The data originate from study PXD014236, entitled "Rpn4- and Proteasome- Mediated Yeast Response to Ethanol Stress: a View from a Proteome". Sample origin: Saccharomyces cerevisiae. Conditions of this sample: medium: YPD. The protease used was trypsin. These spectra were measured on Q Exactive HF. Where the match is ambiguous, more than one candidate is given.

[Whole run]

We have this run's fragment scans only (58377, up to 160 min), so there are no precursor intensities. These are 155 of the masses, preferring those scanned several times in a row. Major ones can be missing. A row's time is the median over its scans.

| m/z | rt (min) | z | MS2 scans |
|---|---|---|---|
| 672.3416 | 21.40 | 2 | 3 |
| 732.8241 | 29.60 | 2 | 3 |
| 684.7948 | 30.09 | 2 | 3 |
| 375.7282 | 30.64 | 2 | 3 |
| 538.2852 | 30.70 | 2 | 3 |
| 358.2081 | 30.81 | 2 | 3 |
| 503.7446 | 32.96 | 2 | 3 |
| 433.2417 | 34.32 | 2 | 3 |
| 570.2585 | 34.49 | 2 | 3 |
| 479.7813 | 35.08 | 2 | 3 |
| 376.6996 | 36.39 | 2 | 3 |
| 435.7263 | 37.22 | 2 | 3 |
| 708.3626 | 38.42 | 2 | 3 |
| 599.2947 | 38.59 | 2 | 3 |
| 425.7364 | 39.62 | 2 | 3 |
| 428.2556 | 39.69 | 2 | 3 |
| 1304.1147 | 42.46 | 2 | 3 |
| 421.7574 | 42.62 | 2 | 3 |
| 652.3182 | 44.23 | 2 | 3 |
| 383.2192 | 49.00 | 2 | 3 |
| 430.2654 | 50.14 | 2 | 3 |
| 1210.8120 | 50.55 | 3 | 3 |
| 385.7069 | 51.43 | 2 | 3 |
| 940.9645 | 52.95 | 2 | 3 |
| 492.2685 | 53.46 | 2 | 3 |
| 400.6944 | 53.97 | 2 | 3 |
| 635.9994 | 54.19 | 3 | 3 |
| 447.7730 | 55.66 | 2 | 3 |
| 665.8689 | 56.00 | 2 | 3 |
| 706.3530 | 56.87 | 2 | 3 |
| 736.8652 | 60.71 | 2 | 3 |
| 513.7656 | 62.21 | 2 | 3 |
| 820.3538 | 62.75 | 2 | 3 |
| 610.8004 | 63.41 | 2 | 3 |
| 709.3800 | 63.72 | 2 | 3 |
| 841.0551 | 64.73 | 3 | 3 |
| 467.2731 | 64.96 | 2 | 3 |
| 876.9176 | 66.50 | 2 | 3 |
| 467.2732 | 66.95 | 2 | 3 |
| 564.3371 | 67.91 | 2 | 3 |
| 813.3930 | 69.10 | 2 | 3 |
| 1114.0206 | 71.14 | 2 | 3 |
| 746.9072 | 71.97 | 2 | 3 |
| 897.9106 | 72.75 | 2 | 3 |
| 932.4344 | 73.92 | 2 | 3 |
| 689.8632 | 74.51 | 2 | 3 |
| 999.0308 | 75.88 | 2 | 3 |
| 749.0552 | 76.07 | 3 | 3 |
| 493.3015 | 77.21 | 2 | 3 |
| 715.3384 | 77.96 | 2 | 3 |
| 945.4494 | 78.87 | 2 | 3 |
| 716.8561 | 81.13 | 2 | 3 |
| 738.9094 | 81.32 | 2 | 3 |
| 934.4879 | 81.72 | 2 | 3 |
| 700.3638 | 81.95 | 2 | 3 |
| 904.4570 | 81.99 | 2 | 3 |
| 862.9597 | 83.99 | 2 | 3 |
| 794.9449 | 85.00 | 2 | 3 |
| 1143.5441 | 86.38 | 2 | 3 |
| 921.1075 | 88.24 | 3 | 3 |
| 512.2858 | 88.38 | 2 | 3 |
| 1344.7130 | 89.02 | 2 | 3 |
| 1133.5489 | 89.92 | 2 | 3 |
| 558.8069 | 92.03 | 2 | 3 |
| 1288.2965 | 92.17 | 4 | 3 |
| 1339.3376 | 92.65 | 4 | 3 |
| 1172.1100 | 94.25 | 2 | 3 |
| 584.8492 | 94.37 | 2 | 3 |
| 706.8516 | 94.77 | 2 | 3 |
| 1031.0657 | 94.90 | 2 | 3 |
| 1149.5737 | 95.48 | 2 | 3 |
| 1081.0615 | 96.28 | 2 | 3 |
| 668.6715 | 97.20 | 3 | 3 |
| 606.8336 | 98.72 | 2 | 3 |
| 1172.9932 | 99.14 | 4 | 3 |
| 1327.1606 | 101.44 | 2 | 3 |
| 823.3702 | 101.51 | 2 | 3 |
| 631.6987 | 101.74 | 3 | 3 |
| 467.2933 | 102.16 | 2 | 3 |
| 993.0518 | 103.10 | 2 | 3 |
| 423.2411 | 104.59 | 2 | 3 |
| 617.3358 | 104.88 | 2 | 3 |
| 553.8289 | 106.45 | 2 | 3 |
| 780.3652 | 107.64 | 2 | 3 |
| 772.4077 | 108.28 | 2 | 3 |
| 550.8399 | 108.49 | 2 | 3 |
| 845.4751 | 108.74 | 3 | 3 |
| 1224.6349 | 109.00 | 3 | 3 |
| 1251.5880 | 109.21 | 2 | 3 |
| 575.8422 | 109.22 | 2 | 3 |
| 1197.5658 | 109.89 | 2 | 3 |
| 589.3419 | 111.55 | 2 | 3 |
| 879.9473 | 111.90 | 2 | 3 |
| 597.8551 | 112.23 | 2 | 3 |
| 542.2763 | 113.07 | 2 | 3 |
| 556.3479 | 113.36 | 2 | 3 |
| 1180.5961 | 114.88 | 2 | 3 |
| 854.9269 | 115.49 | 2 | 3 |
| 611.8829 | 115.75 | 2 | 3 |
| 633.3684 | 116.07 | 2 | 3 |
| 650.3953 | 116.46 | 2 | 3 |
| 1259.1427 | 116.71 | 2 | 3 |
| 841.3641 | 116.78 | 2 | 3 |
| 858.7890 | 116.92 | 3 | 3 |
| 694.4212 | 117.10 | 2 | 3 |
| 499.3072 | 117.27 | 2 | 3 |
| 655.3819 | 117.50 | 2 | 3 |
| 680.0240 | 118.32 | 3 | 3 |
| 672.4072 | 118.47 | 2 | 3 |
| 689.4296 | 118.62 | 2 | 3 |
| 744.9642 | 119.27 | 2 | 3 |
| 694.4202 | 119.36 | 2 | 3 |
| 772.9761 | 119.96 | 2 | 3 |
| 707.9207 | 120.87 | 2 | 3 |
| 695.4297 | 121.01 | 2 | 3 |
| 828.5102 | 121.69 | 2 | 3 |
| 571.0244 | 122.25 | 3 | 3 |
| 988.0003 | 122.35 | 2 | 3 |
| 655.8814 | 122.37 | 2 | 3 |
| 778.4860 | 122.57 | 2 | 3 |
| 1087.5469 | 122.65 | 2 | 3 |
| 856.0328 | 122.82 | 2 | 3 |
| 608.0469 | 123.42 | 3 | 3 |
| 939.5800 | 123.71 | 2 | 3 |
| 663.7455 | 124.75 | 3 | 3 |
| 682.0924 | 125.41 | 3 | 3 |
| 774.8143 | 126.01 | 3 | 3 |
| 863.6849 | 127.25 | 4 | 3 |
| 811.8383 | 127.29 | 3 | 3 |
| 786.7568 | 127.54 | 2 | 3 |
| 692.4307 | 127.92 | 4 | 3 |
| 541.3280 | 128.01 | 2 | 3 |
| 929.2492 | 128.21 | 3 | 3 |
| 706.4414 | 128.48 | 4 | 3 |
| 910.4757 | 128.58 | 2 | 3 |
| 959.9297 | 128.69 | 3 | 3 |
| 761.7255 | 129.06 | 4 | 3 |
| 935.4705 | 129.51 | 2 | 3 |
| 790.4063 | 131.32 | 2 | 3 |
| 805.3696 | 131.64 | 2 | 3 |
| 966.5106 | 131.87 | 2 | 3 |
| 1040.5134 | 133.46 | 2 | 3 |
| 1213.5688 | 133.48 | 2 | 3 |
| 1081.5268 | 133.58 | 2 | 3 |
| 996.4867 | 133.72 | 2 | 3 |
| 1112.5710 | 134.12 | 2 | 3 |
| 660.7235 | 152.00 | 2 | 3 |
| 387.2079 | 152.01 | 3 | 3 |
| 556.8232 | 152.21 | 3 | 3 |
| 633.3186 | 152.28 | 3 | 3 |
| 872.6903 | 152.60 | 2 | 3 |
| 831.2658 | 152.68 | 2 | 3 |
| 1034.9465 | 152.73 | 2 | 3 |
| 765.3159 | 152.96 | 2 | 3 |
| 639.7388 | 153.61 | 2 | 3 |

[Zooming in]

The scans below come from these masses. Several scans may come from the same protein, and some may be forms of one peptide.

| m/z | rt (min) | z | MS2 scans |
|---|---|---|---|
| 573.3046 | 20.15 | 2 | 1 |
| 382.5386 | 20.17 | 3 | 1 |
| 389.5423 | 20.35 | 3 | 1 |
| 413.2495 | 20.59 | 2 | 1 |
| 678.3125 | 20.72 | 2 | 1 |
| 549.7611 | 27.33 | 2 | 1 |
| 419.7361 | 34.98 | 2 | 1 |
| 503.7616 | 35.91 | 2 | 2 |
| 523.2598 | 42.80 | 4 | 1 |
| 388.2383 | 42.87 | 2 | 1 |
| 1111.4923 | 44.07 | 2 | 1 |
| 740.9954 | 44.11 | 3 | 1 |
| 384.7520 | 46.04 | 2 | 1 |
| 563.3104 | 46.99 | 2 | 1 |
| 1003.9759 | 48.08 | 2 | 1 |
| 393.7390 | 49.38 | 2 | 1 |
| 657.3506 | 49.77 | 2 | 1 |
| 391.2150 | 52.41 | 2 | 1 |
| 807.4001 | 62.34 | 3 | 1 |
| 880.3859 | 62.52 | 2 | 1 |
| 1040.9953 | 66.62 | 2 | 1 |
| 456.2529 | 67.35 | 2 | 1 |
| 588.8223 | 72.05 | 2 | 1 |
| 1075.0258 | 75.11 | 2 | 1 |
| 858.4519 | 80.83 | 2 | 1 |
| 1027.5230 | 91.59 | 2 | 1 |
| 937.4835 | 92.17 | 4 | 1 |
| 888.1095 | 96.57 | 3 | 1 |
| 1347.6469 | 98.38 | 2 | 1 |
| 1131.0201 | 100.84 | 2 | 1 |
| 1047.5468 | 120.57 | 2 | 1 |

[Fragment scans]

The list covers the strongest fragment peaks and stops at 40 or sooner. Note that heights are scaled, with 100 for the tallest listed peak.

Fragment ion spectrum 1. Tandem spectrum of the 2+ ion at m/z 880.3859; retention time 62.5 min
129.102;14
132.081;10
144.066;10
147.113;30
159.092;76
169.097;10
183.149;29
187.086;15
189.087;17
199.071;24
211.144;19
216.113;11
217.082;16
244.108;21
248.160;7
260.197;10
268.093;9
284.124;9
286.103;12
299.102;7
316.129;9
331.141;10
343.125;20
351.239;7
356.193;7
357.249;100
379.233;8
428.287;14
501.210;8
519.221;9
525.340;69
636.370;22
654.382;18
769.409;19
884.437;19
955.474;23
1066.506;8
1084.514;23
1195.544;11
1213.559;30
First choice: DTSGWEEADDEPAPIK - 0.99
From: Coronin-like protein (CRN1, Q06440)
Peak labels:
129.102: y1-H2O
147.113: y1
159.092: immonium W
169.097: internal PA
183.149: internal PI-CO
189.087: a2
199.071: b2-H2O
211.144: internal PI
216.113: internal GW-CO
217.082: b2
244.108: internal GW
260.197: y2
286.103: b3-H2O
316.129: internal WE
331.141: internal SGW
343.125: b4-H2O
357.249: y3
379.233: internal PAPI
428.287: y4
525.340: y5
636.370: y6-H2O
654.382: y6
769.409: y7
884.437: y8
955.474: y9
1066.506: y10-H2O
1084.514: y10
1195.544: y11-H2O
1213.559: y11

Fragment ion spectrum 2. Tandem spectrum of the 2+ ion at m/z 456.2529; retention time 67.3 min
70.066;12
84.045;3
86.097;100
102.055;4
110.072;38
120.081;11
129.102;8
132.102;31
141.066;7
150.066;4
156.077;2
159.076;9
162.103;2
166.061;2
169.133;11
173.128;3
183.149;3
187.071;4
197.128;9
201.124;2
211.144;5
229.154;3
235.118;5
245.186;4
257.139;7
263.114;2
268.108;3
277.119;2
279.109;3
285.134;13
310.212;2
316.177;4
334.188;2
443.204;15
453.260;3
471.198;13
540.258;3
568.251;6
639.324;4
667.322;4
First choice: GEFHPVLL - 0.95
From: Ribosome-associated complex subunit SSZ1 (SSZ1, P38788)
Peak labels:
70.066: immonium P
84.045: immonium E-H2O
86.097: immonium L/I
102.055: immonium E
110.072: immonium H
120.081: immonium F
132.102: y1
159.076: a2
169.133: internal PV-CO
187.071: b2
197.128: internal PV
235.118: internal HP
245.186: y2
257.139: internal FH-CO
277.119: internal EF
285.134: internal FH
310.212: internal PVL
334.188: internal HPV
443.204: a4
471.198: b4
540.258: a5
568.251: b5
639.324: a6
667.322: b6

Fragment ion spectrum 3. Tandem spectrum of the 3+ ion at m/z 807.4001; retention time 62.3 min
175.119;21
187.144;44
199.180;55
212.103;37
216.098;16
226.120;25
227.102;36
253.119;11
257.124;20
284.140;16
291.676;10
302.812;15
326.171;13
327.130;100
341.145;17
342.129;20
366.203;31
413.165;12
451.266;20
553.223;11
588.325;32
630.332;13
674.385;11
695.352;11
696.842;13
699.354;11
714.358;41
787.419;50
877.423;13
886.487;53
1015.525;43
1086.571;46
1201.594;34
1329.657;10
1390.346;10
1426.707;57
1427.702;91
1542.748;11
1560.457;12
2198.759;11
First choice: LLQSPEPNDPQDAEVAQHYLR - 0.99
From: Ubiquitin-conjugating enzyme E2 1 (UBC1, P21734)
Peak labels:
175.119: y1
199.180: a2
327.130: internal PND
341.145: internal EPN
451.266: y3
553.223: internal PEPND
588.325: y4
699.354: y5-NH3
787.419: y6
886.487: y7
1015.525: y8
1086.571: y9
1201.594: y10
1329.657: y11
1426.707: y12
1427.702: y12 13C

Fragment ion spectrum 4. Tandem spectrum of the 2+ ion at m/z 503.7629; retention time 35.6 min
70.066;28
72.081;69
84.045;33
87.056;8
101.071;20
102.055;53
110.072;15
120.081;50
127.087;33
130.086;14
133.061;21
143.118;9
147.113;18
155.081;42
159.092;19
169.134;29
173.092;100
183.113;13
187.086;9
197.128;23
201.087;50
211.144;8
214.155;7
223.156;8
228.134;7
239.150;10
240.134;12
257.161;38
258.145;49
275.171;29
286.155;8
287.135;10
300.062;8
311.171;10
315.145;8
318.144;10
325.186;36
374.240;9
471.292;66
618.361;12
First choice: AETSFPVQK - 0.99
From: Ribosome-associated complex subunit SSZ1 (SSZ1, P38788)
Peak labels:
70.066: immonium P
72.081: immonium V
84.045: immonium E-H2O
101.071: immonium Q
102.055: immonium E
120.081: immonium F
130.086: y1-NH3
147.113: y1
169.134: internal PV-CO
173.092: a2
197.128: internal PV
201.087: b2
228.134: internal VQ
257.161: y2-H2O
258.145: y2-NH3
275.171: y2
325.186: internal PVQ
374.240: y3
471.292: y4
618.361: y5

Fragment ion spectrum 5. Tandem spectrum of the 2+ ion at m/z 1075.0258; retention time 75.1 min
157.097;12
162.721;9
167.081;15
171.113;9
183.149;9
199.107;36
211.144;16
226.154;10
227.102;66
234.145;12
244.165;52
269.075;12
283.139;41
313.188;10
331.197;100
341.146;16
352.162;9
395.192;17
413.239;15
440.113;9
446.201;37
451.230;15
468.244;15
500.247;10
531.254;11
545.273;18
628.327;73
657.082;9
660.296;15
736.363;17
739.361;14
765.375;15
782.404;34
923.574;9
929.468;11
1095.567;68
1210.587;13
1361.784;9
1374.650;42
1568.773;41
First choice: PEPAPSFNVDPLEQPAEPSK - 0.90
From: Acetolactate synthase catalytic subunit, mitochondrial (ILV2, P07342)
Peak labels:
183.149: internal PL-CO
199.107: a2
211.144: internal PL
227.102: b2
234.145: y2
313.188: y3-H2O
331.197: y3
395.192: b4
446.201: internal PSFN
468.244: internal PLEQ
500.247: internal PAPSF
545.273: internal PSFNV
628.327: y6
660.296: internal PSFNVD
739.361: y7-NH3
1095.567: y10
1210.587: y11

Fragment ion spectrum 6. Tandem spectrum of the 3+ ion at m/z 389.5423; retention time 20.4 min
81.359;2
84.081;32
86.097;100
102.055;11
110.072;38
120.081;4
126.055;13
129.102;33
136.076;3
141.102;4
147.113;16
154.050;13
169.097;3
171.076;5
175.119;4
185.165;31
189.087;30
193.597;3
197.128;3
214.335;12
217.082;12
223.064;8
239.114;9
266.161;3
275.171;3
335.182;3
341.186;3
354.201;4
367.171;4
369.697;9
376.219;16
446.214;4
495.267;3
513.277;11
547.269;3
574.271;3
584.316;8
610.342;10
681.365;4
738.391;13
First choice: IVSEGPAHTGAK - 0.99
From: Coronin-like protein (CRN1, Q06440)
Peak labels:
84.081: immonium K-NH3
86.097: immonium L/I
102.055: immonium E
110.072: immonium H
129.102: y1-H2O
141.102: internal PA-CO
147.113: y1
169.097: internal PA
185.165: a2
189.087: internal SE-CO
217.082: internal SE
239.114: internal HT
275.171: y3
341.186: y7^2+
367.171: internal AHTG
369.697: y8^2+
376.219: y4
495.267: y5-H2O
513.277: y5
584.316: y6
681.365: y7
738.391: y8

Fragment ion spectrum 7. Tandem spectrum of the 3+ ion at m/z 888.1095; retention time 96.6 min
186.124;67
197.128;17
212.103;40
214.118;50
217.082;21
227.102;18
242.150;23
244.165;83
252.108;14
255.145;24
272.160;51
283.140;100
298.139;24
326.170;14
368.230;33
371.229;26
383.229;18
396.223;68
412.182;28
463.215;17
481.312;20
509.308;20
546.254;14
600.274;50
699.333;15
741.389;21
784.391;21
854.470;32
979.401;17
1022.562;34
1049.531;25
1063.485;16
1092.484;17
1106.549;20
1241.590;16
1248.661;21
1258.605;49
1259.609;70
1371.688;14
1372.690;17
First choice: NVDTVFGYPGGAILPVYDAIHNSDK - 0.90
From: Acetolactate synthase catalytic subunit, mitochondrial (ILV2, P07342)
Peak labels:
186.124: a2
212.103: internal PGG
214.118: b2
242.150: internal GAI
283.140: internal PGGA
396.223: internal PGGAI
412.182: b4-H2O
463.215: y4
509.308: internal PGGAIL
546.254: internal PVYDA
600.274: y5
784.391: y7
1258.605: y11
1259.609: y11 13C
1371.688: y12
1372.690: y12 13C

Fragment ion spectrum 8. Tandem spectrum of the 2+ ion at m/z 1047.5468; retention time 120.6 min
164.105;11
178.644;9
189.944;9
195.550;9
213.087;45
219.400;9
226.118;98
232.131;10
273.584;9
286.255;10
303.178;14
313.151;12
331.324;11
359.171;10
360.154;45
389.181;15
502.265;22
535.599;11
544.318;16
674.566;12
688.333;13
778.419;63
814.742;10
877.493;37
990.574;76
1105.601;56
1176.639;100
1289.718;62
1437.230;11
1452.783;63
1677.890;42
First choice: DTISPQYLADLVSFGAIGAR - 0.99
From: Phospho-2-dehydro-3-deoxyheptonate aldolase, tyrosine-inhibited (ARO4, P32449)
Peak labels:
226.118: internal PQ
303.178: y3
313.151: internal SPQ
389.181: internal PQY
502.265: internal PQYL
544.318: y6
688.333: internal PQYLAD
778.419: y8
877.493: y9
990.574: y10
1105.601: y11
1176.639: y12
1289.718: y13
1452.783: y14
1677.890: y16

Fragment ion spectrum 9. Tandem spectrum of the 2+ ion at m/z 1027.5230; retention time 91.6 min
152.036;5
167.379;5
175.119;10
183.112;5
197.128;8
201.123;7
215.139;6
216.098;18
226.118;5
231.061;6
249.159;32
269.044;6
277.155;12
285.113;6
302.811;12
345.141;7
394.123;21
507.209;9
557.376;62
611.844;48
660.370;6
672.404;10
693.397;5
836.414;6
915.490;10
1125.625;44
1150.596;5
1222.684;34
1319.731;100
First choice: LYDDIDPPPLNEDGLIVR - 0.99
From: Protein transport protein SEC24 (SEC24, P40482)
Peak labels:
175.119: y1
231.061: internal DD
249.159: a2
277.155: b2
394.123: internal YDD
507.209: b4
557.376: y5
611.844: y11^2+
660.370: y12^2+
672.404: y6
915.490: y8
1125.625: y10
1222.684: y11
1319.731: y12

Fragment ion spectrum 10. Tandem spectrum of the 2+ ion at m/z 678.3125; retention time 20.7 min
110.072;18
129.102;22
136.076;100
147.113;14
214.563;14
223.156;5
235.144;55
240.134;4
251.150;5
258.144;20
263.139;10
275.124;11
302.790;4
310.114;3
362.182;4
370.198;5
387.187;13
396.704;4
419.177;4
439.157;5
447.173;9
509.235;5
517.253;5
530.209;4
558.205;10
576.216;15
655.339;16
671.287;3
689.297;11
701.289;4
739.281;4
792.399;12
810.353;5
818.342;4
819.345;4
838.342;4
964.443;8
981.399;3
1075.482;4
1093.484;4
First choice: VYEGDHHIEEK - 0.99
From: Ribosome-associated complex subunit SSZ1 (SSZ1, P38788)
Peak labels:
110.072: immonium H
129.102: y1-H2O
136.076: immonium Y
147.113: y1
223.156: internal HI-CO
235.144: a2
251.150: internal HI
258.144: y2-H2O
263.139: b2
275.124: internal HH
310.114: internal GDH
387.187: y3-H2O
396.704: y6^2+
439.157: internal EGDH
447.173: internal GDHH
509.235: internal HIEE
517.253: internal HHIE
655.339: y5
701.289: b6
792.399: y6
810.353: a7
838.342: b7
964.443: y8
1075.482: y9-H2O
1093.484: y9

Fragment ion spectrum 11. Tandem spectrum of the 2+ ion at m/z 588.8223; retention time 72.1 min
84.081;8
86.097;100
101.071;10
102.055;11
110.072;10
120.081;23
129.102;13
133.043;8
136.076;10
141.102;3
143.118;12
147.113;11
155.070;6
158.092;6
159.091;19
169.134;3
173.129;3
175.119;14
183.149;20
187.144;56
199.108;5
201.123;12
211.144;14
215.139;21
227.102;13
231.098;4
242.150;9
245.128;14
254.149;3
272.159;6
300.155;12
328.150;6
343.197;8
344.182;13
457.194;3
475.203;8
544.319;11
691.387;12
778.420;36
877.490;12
Relative to scan 8, the neutral mass is about 917.45 Da lighter. Recurring here: that scan's y6, y8 and y9.
First choice: ADLVSFGAIGAR - 0.90
From: Phospho-2-dehydro-3-deoxyheptonate aldolase, tyrosine-inhibited (ARO4, P32449)
Peak labels:
86.097: immonium L/I
120.081: immonium F
158.092: y1-NH3
175.119: y1
242.150: internal GAI
272.159: a3
300.155: b3
544.319: y6
691.387: y7
778.420: y8
877.490: y9

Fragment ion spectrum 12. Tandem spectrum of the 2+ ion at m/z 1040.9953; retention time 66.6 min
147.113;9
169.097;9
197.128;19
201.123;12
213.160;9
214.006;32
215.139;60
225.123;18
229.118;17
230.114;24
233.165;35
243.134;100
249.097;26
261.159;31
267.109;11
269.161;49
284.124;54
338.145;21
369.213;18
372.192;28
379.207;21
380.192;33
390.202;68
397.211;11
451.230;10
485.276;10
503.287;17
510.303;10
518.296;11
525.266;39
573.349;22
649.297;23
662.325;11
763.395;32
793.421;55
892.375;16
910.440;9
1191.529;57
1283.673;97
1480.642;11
First choice: ELFIVSSNPTTNENEC[Carbamidomethyl]VK - 0.90
From: Exportin-T (LOS1, P33418)
Peak labels:
147.113: y1
215.139: a2
225.123: b2-H2O
243.134: b2
372.192: b3-H2O
390.202: b3
485.276: b4-H2O
503.287: b4
649.297: y5
892.375: y7
1191.529: y10

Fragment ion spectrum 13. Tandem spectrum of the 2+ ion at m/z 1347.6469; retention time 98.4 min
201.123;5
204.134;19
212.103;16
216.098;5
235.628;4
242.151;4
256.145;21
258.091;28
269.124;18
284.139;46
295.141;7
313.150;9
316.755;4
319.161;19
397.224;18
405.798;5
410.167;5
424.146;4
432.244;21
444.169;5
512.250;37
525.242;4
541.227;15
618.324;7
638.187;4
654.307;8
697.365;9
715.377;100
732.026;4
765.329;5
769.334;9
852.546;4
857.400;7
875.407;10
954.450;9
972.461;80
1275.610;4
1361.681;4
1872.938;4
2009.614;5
First choice: unknown

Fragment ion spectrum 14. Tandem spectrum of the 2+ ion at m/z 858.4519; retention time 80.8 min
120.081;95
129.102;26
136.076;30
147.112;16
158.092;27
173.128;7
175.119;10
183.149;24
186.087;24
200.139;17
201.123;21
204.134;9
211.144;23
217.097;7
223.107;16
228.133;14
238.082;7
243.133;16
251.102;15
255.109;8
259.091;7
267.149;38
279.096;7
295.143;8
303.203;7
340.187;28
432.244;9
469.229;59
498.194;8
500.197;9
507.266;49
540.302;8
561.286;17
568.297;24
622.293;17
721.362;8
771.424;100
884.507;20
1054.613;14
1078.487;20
First choice: NASGGGAFAVIPIEEVGK - 0.99
From: Coronin-like protein (CRN1, Q06440)
Peak labels:
120.081: immonium F
129.102: y1-H2O
147.112: y1
158.092: a2
183.149: internal IP-CO
186.087: b2
204.134: y2
211.144: internal IP
243.133: internal IE
255.109: b3-H2O
259.091: internal EE
303.203: y3
340.187: internal PIE
432.244: y4
469.229: internal PIEE
498.194: b7-NH3
561.286: y5
568.297: internal PIEEV
771.424: y7
884.507: y8
1054.613: y10

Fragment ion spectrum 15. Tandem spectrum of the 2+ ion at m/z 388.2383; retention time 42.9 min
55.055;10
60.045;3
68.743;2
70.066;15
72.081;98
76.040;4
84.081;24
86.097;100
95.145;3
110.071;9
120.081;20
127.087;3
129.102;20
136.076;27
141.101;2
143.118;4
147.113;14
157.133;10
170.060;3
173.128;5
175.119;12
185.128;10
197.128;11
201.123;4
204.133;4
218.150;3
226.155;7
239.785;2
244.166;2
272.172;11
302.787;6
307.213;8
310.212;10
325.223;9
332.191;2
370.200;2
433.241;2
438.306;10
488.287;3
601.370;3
First choice: KPVLYVG - 0.70
From: Acetolactate synthase catalytic subunit, mitochondrial (ILV2, P07342), if the peptide is right
Peak labels:
70.066: immonium P
72.081: immonium V
76.040: y1
84.081: immonium K-NH3
86.097: immonium L/I
136.076: immonium Y
197.128: internal PV
226.155: b2
307.213: b3-H2O
310.212: internal PVL
325.223: b3
433.241: y4-H2O
438.306: b4
601.370: b5

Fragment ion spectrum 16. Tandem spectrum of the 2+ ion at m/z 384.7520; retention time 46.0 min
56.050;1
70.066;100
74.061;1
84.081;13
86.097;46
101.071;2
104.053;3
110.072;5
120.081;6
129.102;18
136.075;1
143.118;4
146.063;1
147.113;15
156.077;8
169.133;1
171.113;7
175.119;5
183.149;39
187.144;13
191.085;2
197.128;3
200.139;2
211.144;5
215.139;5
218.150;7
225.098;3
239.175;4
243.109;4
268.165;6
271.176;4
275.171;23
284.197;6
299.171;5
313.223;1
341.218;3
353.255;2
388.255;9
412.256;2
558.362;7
First choice: PIGLIGAK - 0.99
From: Ribosome-associated complex subunit SSZ1 (SSZ1, P38788)
Peak labels:
70.066: immonium P
84.081: immonium K-NH3
86.097: immonium L/I
129.102: y1-H2O
143.118: internal IG-CO
147.113: y1
171.113: internal IG
183.149: a2
200.139: y2-H2O
211.144: b2
218.150: y2
268.165: b3
275.171: y3
284.197: internal IGL
341.218: internal GLIG
388.255: y4
558.362: y6

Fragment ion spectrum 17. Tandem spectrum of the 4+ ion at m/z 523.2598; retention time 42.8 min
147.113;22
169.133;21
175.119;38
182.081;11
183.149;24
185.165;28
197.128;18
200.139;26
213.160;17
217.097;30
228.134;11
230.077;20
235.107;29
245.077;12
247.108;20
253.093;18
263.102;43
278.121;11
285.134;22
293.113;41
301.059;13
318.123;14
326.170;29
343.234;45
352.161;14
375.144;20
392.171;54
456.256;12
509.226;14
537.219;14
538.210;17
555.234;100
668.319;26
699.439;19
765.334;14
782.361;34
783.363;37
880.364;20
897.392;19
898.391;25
First choice: FHDHVDEDGEPIDIKPVK - 0.90
From: Coronin-like protein (CRN1, Q06440)
Peak labels:
147.113: y1
285.134: b2
343.234: y3
509.226: a4
537.219: b4
699.439: y6
880.364: b7

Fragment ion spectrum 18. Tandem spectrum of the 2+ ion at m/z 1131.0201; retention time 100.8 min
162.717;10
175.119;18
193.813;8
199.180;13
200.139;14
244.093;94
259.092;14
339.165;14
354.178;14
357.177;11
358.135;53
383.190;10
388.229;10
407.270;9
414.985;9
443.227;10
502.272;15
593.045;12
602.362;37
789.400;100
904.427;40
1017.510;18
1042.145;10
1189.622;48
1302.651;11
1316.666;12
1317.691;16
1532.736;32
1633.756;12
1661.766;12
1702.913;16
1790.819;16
First choice: DQNIEESEADLLDWTNNVR - 0.99
From: Sorting nexin MVP1 (MVP1, P40959)
Peak labels:
175.119: y1
244.093: b2
259.092: internal EE
339.165: internal NIE-H2O
357.177: internal NIE
358.135: b3
388.229: y3
502.272: y4
789.400: y6
904.427: y7
1017.510: y8
1316.666: y11
1532.736: y13
1661.766: y14
1790.819: y15

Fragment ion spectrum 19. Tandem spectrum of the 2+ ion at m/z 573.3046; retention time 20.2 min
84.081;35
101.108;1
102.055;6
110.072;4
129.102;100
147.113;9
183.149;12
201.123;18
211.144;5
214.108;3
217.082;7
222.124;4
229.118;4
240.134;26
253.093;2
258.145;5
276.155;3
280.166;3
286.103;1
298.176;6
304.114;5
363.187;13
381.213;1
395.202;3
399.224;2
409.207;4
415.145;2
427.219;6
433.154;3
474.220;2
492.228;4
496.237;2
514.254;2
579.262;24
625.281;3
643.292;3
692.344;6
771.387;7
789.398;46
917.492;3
First choice: VEKPISESEK - 0.99
From: Coronin-like protein (CRN1, Q06440)
Peak labels:
84.081: immonium K-NH3
101.108: immonium K
102.055: immonium E
129.102: y1-H2O
147.113: y1
201.123: a2
229.118: b2
258.145: y2-H2O
276.155: y2
280.166: internal PIS-H2O
286.103: internal SES-H2O
298.176: internal PIS
304.114: internal SES
363.187: y3
395.202: y7^2+
427.219: b8-NH3^2+
433.154: internal SESE
474.220: y4-H2O
492.228: y4
514.254: internal PISES
579.262: y5
643.292: internal PISESE
692.344: y6
771.387: y7-H2O
789.398: y7
917.492: y8

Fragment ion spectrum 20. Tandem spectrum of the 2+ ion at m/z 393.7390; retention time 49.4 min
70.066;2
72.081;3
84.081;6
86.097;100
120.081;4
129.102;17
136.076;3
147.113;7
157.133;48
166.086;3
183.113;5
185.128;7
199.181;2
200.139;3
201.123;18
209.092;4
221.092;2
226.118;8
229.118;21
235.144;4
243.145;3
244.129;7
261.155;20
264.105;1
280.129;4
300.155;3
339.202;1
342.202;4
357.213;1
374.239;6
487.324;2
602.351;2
First choice: ALDLLNK - 0.99
From: Protein THO1 (THO1, P40040)
Peak labels:
84.081: immonium K-NH3
86.097: immonium L/I
129.102: y1-H2O
147.113: y1
157.133: a2
185.128: b2
201.123: internal LD-CO
229.118: internal LD
243.145: y2-H2O
244.129: y2-NH3
261.155: y2
300.155: b3
342.202: internal LDL
357.213: y3-NH3
374.239: y3
487.324: y4
602.351: y5

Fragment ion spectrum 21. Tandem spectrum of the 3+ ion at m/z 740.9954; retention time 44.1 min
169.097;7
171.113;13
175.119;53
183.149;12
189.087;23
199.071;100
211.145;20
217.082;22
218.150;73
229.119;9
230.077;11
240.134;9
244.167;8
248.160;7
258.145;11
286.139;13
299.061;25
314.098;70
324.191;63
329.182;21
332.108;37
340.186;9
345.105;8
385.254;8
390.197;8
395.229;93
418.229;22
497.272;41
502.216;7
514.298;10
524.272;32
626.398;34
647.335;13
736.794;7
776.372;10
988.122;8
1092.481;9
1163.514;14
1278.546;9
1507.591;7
First choice: DTDIGLVNDDANSDEKENEK - 0.99
From: Multiple RNA-binding domain-containing protein 1 (MRD1, Q06106)
Peak labels:
189.087: a2
199.071: b2-H2O
217.082: b2
258.145: y2-H2O
286.139: internal DIG
314.098: b3-H2O
332.108: b3
345.105: internal NDD
390.197: y3
502.216: b5
647.335: y5
776.372: y6
1092.481: y9
1163.514: y10
1278.546: y11

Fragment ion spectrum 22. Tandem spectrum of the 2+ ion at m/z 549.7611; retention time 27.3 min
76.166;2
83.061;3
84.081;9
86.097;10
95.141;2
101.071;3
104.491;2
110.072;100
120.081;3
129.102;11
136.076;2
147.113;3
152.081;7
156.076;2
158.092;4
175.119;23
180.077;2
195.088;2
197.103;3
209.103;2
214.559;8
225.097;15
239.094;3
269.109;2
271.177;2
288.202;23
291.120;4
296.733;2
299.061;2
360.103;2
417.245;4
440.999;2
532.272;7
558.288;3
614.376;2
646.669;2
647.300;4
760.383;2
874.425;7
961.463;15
First choice: HSNIDDEIR - 0.99
From: Multiple RNA-binding domain-containing protein 1 (MRD1, Q06106)
Peak labels:
86.097: immonium L/I
110.072: immonium H
158.092: y1-NH3
175.119: y1
197.103: a2
225.097: b2
271.177: y2-NH3
288.202: y2
360.103: internal DDE
417.245: y3
532.272: y4
647.300: y5
760.383: y6
874.425: y7
961.463: y8

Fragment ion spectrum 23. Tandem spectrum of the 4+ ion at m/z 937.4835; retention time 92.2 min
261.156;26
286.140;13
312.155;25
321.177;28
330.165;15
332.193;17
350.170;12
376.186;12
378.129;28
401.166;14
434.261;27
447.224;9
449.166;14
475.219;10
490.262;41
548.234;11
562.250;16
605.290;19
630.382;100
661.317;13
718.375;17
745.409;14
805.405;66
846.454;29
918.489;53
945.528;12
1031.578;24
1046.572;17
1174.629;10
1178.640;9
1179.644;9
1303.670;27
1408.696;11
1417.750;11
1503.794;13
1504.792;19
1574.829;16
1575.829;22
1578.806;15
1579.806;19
First choice: AFLTGSGAINDSNDLSEVRISEIQLLGAEDAAEVLK picked at isotope +1 - 0.60
From: Vacuolar protein sorting-associated protein 5 (VPS5, Q92331), if the peptide is right
Peak labels:
312.155: internal LSE-H2O
330.165: internal LSE
332.193: b3
490.262: b5
630.382: y6
745.409: y7

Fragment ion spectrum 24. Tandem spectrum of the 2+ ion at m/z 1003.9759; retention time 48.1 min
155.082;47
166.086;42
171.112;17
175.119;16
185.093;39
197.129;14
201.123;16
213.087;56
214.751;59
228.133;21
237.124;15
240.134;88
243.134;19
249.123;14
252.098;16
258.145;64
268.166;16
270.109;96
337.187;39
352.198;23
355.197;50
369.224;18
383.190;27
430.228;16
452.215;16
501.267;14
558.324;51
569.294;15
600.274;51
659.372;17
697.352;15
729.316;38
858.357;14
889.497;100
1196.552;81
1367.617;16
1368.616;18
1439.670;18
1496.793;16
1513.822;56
First choice: DPGLSVAGNPQLEEHDNSK - 0.99
From: Vacuolar protein sorting-associated protein 5 (VPS5, Q92331)
Peak labels:
185.093: a2
213.087: b2
228.133: internal VAG
240.134: internal GLS-H2O
252.098: b3-H2O
258.145: internal GLS
268.166: internal PGL
270.109: b3
355.197: a4
383.190: b4
452.215: b5-H2O
569.294: b6
600.274: y5
697.352: b8
729.316: y6
858.357: y7
1196.552: y10
1367.617: y12
1368.616: y12 13C

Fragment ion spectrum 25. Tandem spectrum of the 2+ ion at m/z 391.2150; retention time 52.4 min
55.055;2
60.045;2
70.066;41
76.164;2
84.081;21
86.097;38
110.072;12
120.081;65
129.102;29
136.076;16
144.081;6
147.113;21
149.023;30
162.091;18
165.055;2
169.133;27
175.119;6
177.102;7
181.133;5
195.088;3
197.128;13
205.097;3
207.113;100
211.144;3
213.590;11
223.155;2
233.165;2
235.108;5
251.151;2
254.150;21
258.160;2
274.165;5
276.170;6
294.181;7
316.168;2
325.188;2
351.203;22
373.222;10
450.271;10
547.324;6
First choice: SFPVGFK - 0.99
From: Phospho-2-dehydro-3-deoxyheptonate aldolase, tyrosine-inhibited (ARO4, P32449)
Peak labels:
60.045: a1
70.066: immonium P
84.081: immonium K-NH3
120.081: immonium F
129.102: y1-H2O
147.113: y1
169.133: internal PV-CO
177.102: internal GF-CO
197.128: internal PV
205.097: internal GF
207.113: a2
235.108: b2
254.150: internal PVG
274.165: y5^2+
276.170: y2-H2O
294.181: y2
351.203: y3
450.271: y4
547.324: y5

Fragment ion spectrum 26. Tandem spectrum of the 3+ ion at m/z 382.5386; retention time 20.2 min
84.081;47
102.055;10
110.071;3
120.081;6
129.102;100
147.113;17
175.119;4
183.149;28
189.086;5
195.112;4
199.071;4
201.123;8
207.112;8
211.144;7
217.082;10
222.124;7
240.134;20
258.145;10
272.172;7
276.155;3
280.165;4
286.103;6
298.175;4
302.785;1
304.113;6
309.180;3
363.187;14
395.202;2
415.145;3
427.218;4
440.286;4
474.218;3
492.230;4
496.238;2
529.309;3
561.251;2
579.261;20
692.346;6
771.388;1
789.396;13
The same neutral mass as scan 19, in a different charge state and at about the same time. Recurring here: scan 19's y1, y2, y3, y4, y5, y6, y7 and y7^2+.
First choice: VEKPISESEK - 0.99
From: Coronin-like protein (CRN1, Q06440)
Peak labels:
84.081: immonium K-NH3
102.055: immonium E
129.102: y1-H2O
147.113: y1
201.123: a2
258.145: y2-H2O
276.155: y2
280.165: internal PIS-H2O
286.103: internal SES-H2O
298.175: internal PIS
304.113: internal SES
363.187: y3
395.202: y7^2+
427.218: b8-NH3^2+
474.218: y4-H2O
492.230: y4
561.251: y5-H2O
579.261: y5
692.346: y6
771.388: y7-H2O
789.396: y7

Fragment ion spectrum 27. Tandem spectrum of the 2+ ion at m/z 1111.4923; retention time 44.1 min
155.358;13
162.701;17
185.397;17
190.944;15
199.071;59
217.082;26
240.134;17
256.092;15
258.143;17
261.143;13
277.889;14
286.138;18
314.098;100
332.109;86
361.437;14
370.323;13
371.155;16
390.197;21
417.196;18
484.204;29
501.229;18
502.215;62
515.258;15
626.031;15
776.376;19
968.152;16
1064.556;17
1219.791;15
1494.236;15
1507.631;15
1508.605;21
First choice: DTDIGLVNDDANSDEKENEK picked at isotope +1 - 0.90
From: Multiple RNA-binding domain-containing protein 1 (MRD1, Q06106)
Peak labels:
199.071: b2-H2O
217.082: b2
258.143: y2-H2O
286.138: internal DIG
314.098: b3-H2O
332.109: b3
390.197: y3
484.204: b5-H2O
501.229: y4-H2O
502.215: b5
776.376: y6
1507.631: y13

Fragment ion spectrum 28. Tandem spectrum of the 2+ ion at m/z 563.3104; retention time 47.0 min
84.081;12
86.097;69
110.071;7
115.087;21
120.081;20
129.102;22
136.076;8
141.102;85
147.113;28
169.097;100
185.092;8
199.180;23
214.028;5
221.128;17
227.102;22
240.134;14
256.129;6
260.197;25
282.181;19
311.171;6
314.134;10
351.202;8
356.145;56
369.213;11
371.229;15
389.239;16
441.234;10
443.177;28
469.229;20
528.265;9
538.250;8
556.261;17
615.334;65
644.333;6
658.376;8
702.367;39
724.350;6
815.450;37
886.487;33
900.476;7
First choice: AAPALSPEEIK - 0.98
From: Protein THO1 (THO1, P40040)
Peak labels:
84.081: immonium K-NH3
86.097: immonium L/I
115.087: a2
129.102: y1-H2O
147.113: y1
240.134: b3
260.197: y2
282.181: internal PAL
311.171: b4
314.134: internal SPE
356.145: internal PEE
369.213: internal PALS
371.229: y3-H2O
389.239: y3
443.177: internal SPEE
469.229: internal PEEI
615.334: y5
702.367: y6
815.450: y7
886.487: y8

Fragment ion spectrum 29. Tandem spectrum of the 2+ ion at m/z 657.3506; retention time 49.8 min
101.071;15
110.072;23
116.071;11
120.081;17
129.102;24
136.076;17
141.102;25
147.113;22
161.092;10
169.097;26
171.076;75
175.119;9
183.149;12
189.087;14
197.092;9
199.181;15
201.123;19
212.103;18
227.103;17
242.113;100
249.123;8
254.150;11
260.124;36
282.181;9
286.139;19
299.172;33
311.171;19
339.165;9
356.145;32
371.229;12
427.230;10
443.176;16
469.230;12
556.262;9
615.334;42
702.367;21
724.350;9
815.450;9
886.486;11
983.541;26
Compared with scan 28, the neutral mass is about 188.08 Da heavier. Shared peaks include scan 28's y1, y5, y6, y7 and y8.
First choice: STAAPALSPEEIK - 0.99
From: Protein THO1 (THO1, P40040)
Peak labels:
129.102: y1-H2O
141.102: internal AP-CO
147.113: y1
161.092: a2
169.097: internal AP
171.076: b2-H2O
189.087: b2
201.123: internal LS
227.103: internal PE
242.113: b3-H2O
260.124: b3
282.181: internal PAL
311.171: internal AAPA
356.145: internal PEE
371.229: y3-H2O
443.176: internal SPEE
469.230: internal PEEI
615.334: y5
702.367: y6
815.450: y7
886.486: y8
983.541: y9

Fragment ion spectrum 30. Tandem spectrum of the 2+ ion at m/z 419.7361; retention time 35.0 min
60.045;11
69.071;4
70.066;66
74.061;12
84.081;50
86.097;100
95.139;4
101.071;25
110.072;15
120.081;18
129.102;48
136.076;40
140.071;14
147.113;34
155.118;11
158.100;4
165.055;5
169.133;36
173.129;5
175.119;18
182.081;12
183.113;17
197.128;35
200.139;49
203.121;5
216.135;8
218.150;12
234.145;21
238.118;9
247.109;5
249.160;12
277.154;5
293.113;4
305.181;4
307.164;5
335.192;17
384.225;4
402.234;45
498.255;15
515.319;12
First choice: NILYTSK - 0.75
From: Multiple RNA-binding domain-containing protein 1 (MRD1, Q06106), if the peptide is right
Peak labels:
60.045: immonium S
74.061: immonium T
84.081: immonium K-NH3
86.097: immonium L/I
129.102: y1-H2O
136.076: immonium Y
147.113: y1
200.139: a2
216.135: y2-H2O
234.145: y2
335.192: y3
498.255: y4

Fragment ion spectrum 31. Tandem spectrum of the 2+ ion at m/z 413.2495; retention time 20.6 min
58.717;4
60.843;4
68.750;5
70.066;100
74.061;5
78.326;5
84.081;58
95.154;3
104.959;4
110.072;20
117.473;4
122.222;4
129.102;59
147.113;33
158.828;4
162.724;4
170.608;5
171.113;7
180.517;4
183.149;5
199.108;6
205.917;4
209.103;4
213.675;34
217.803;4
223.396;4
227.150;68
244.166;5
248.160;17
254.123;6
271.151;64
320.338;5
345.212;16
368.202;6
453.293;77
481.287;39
First choice: RNPIPTK - 0.98
From: Acetolactate synthase catalytic subunit, mitochondrial (ILV2, P07342)
Peak labels:
70.066: immonium P
74.061: immonium T
84.081: immonium K-NH3
129.102: y1-H2O
147.113: y1
171.113: internal PT-CO
199.108: internal PT
248.160: y2
254.123: b2-NH3
271.151: b2
345.212: y3
368.202: b3
453.293: a4
481.287: b4

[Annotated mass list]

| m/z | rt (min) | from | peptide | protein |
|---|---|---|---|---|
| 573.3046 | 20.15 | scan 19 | VEKPISESEK | CRN1 |
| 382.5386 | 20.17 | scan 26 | VEKPISESEK | CRN1 |
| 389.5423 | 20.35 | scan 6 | IVSEGPAHTGAK | CRN1 |
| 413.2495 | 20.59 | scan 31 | RNPIPTK | ILV2 |
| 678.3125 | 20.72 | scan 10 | VYEGDHHIEEK | SSZ1 |
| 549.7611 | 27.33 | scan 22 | HSNIDDEIR | MRD1 |
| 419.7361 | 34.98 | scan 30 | NILYTSK (uncertain) | MRD1, if the peptide is right |
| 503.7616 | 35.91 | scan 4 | AETSFPVQK | SSZ1 |
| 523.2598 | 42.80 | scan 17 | FHDHVDEDGEPIDIKPVK | CRN1 |
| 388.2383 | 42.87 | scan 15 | KPVLYVG (uncertain) | ILV2, if the peptide is right |
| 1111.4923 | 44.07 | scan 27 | DTDIGLVNDDANSDEKENEK picked at isotope +1 | MRD1 |
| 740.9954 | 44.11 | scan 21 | DTDIGLVNDDANSDEKENEK | MRD1 |
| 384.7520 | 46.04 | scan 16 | PIGLIGAK | SSZ1 |
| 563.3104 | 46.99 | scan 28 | AAPALSPEEIK | THO1 |
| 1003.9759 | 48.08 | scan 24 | DPGLSVAGNPQLEEHDNSK | VPS5 |
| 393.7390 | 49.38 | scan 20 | ALDLLNK | THO1 |
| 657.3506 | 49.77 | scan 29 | STAAPALSPEEIK | THO1 |
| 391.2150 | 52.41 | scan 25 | SFPVGFK | ARO4 |
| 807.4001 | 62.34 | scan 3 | LLQSPEPNDPQDAEVAQHYLR | UBC1 |
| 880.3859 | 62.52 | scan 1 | DTSGWEEADDEPAPIK | CRN1 |
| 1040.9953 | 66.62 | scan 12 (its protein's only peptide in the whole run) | ELFIVSSNPTTNENEC[Carbamidomethyl]VK | LOS1 (rests on one peptide) |
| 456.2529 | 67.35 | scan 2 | GEFHPVLL | SSZ1 |
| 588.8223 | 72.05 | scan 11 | ADLVSFGAIGAR | ARO4 |
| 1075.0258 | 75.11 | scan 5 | PEPAPSFNVDPLEQPAEPSK | ILV2 |
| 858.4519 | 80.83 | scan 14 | NASGGGAFAVIPIEEVGK | CRN1 |
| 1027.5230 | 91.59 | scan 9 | LYDDIDPPPLNEDGLIVR | SEC24 |
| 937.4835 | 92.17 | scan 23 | AFLTGSGAINDSNDLSEVRISEIQLLGAEDAAEVLK picked at isotope +1 (uncertain) | VPS5, if the peptide is right |
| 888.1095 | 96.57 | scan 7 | NVDTVFGYPGGAILPVYDAIHNSDK | ILV2 |
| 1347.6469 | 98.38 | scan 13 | unknown | - |
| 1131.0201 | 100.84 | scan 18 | DQNIEESEADLLDWTNNVR | MVP1 |
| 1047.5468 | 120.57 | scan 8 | DTISPQYLADLVSFGAIGAR | ARO4 |

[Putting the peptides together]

- Scans 1, 6, 14, 17, 19 and 26: 5 peptides of Coronin-like protein (CRN1, Q06440). These scans cover residues 52-69, 117-134, 216-227, 436-445 and 499-514 of its 651 residues.
- Scans 2, 4, 10 and 16: 4 peptides of Ribosome-associated complex subunit SSZ1 (SSZ1, P38788). These scans cover residues 411-435 and 450-460 of its 538 residues.
- Scans 5, 7 and 31: 3 peptides of Acetolactate synthase catalytic subunit, mitochondrial (ILV2, P07342). These scans cover residues 55-74, 106-130 and 259-265 of its 687 residues. Scan 15 may belong here too.
- Scans 8, 11 and 25: 3 peptides of Phospho-2-dehydro-3-deoxyheptonate aldolase, tyrosine-inhibited (ARO4, P32449). These scans cover residues 161-180 and 195-201 of its 370 residues.
- Scans 20, 28 and 29: 3 peptides of Protein THO1 (THO1, P40040). These scans cover residues 114-126 and 129-135 of its 218 residues.
- Scans 21, 22 and 27: 2 peptides of Multiple RNA-binding domain-containing protein 1 (MRD1, Q06106). These scans cover residues 138-146 and 252-271 of its 887 residues. Scan 30 may belong here too.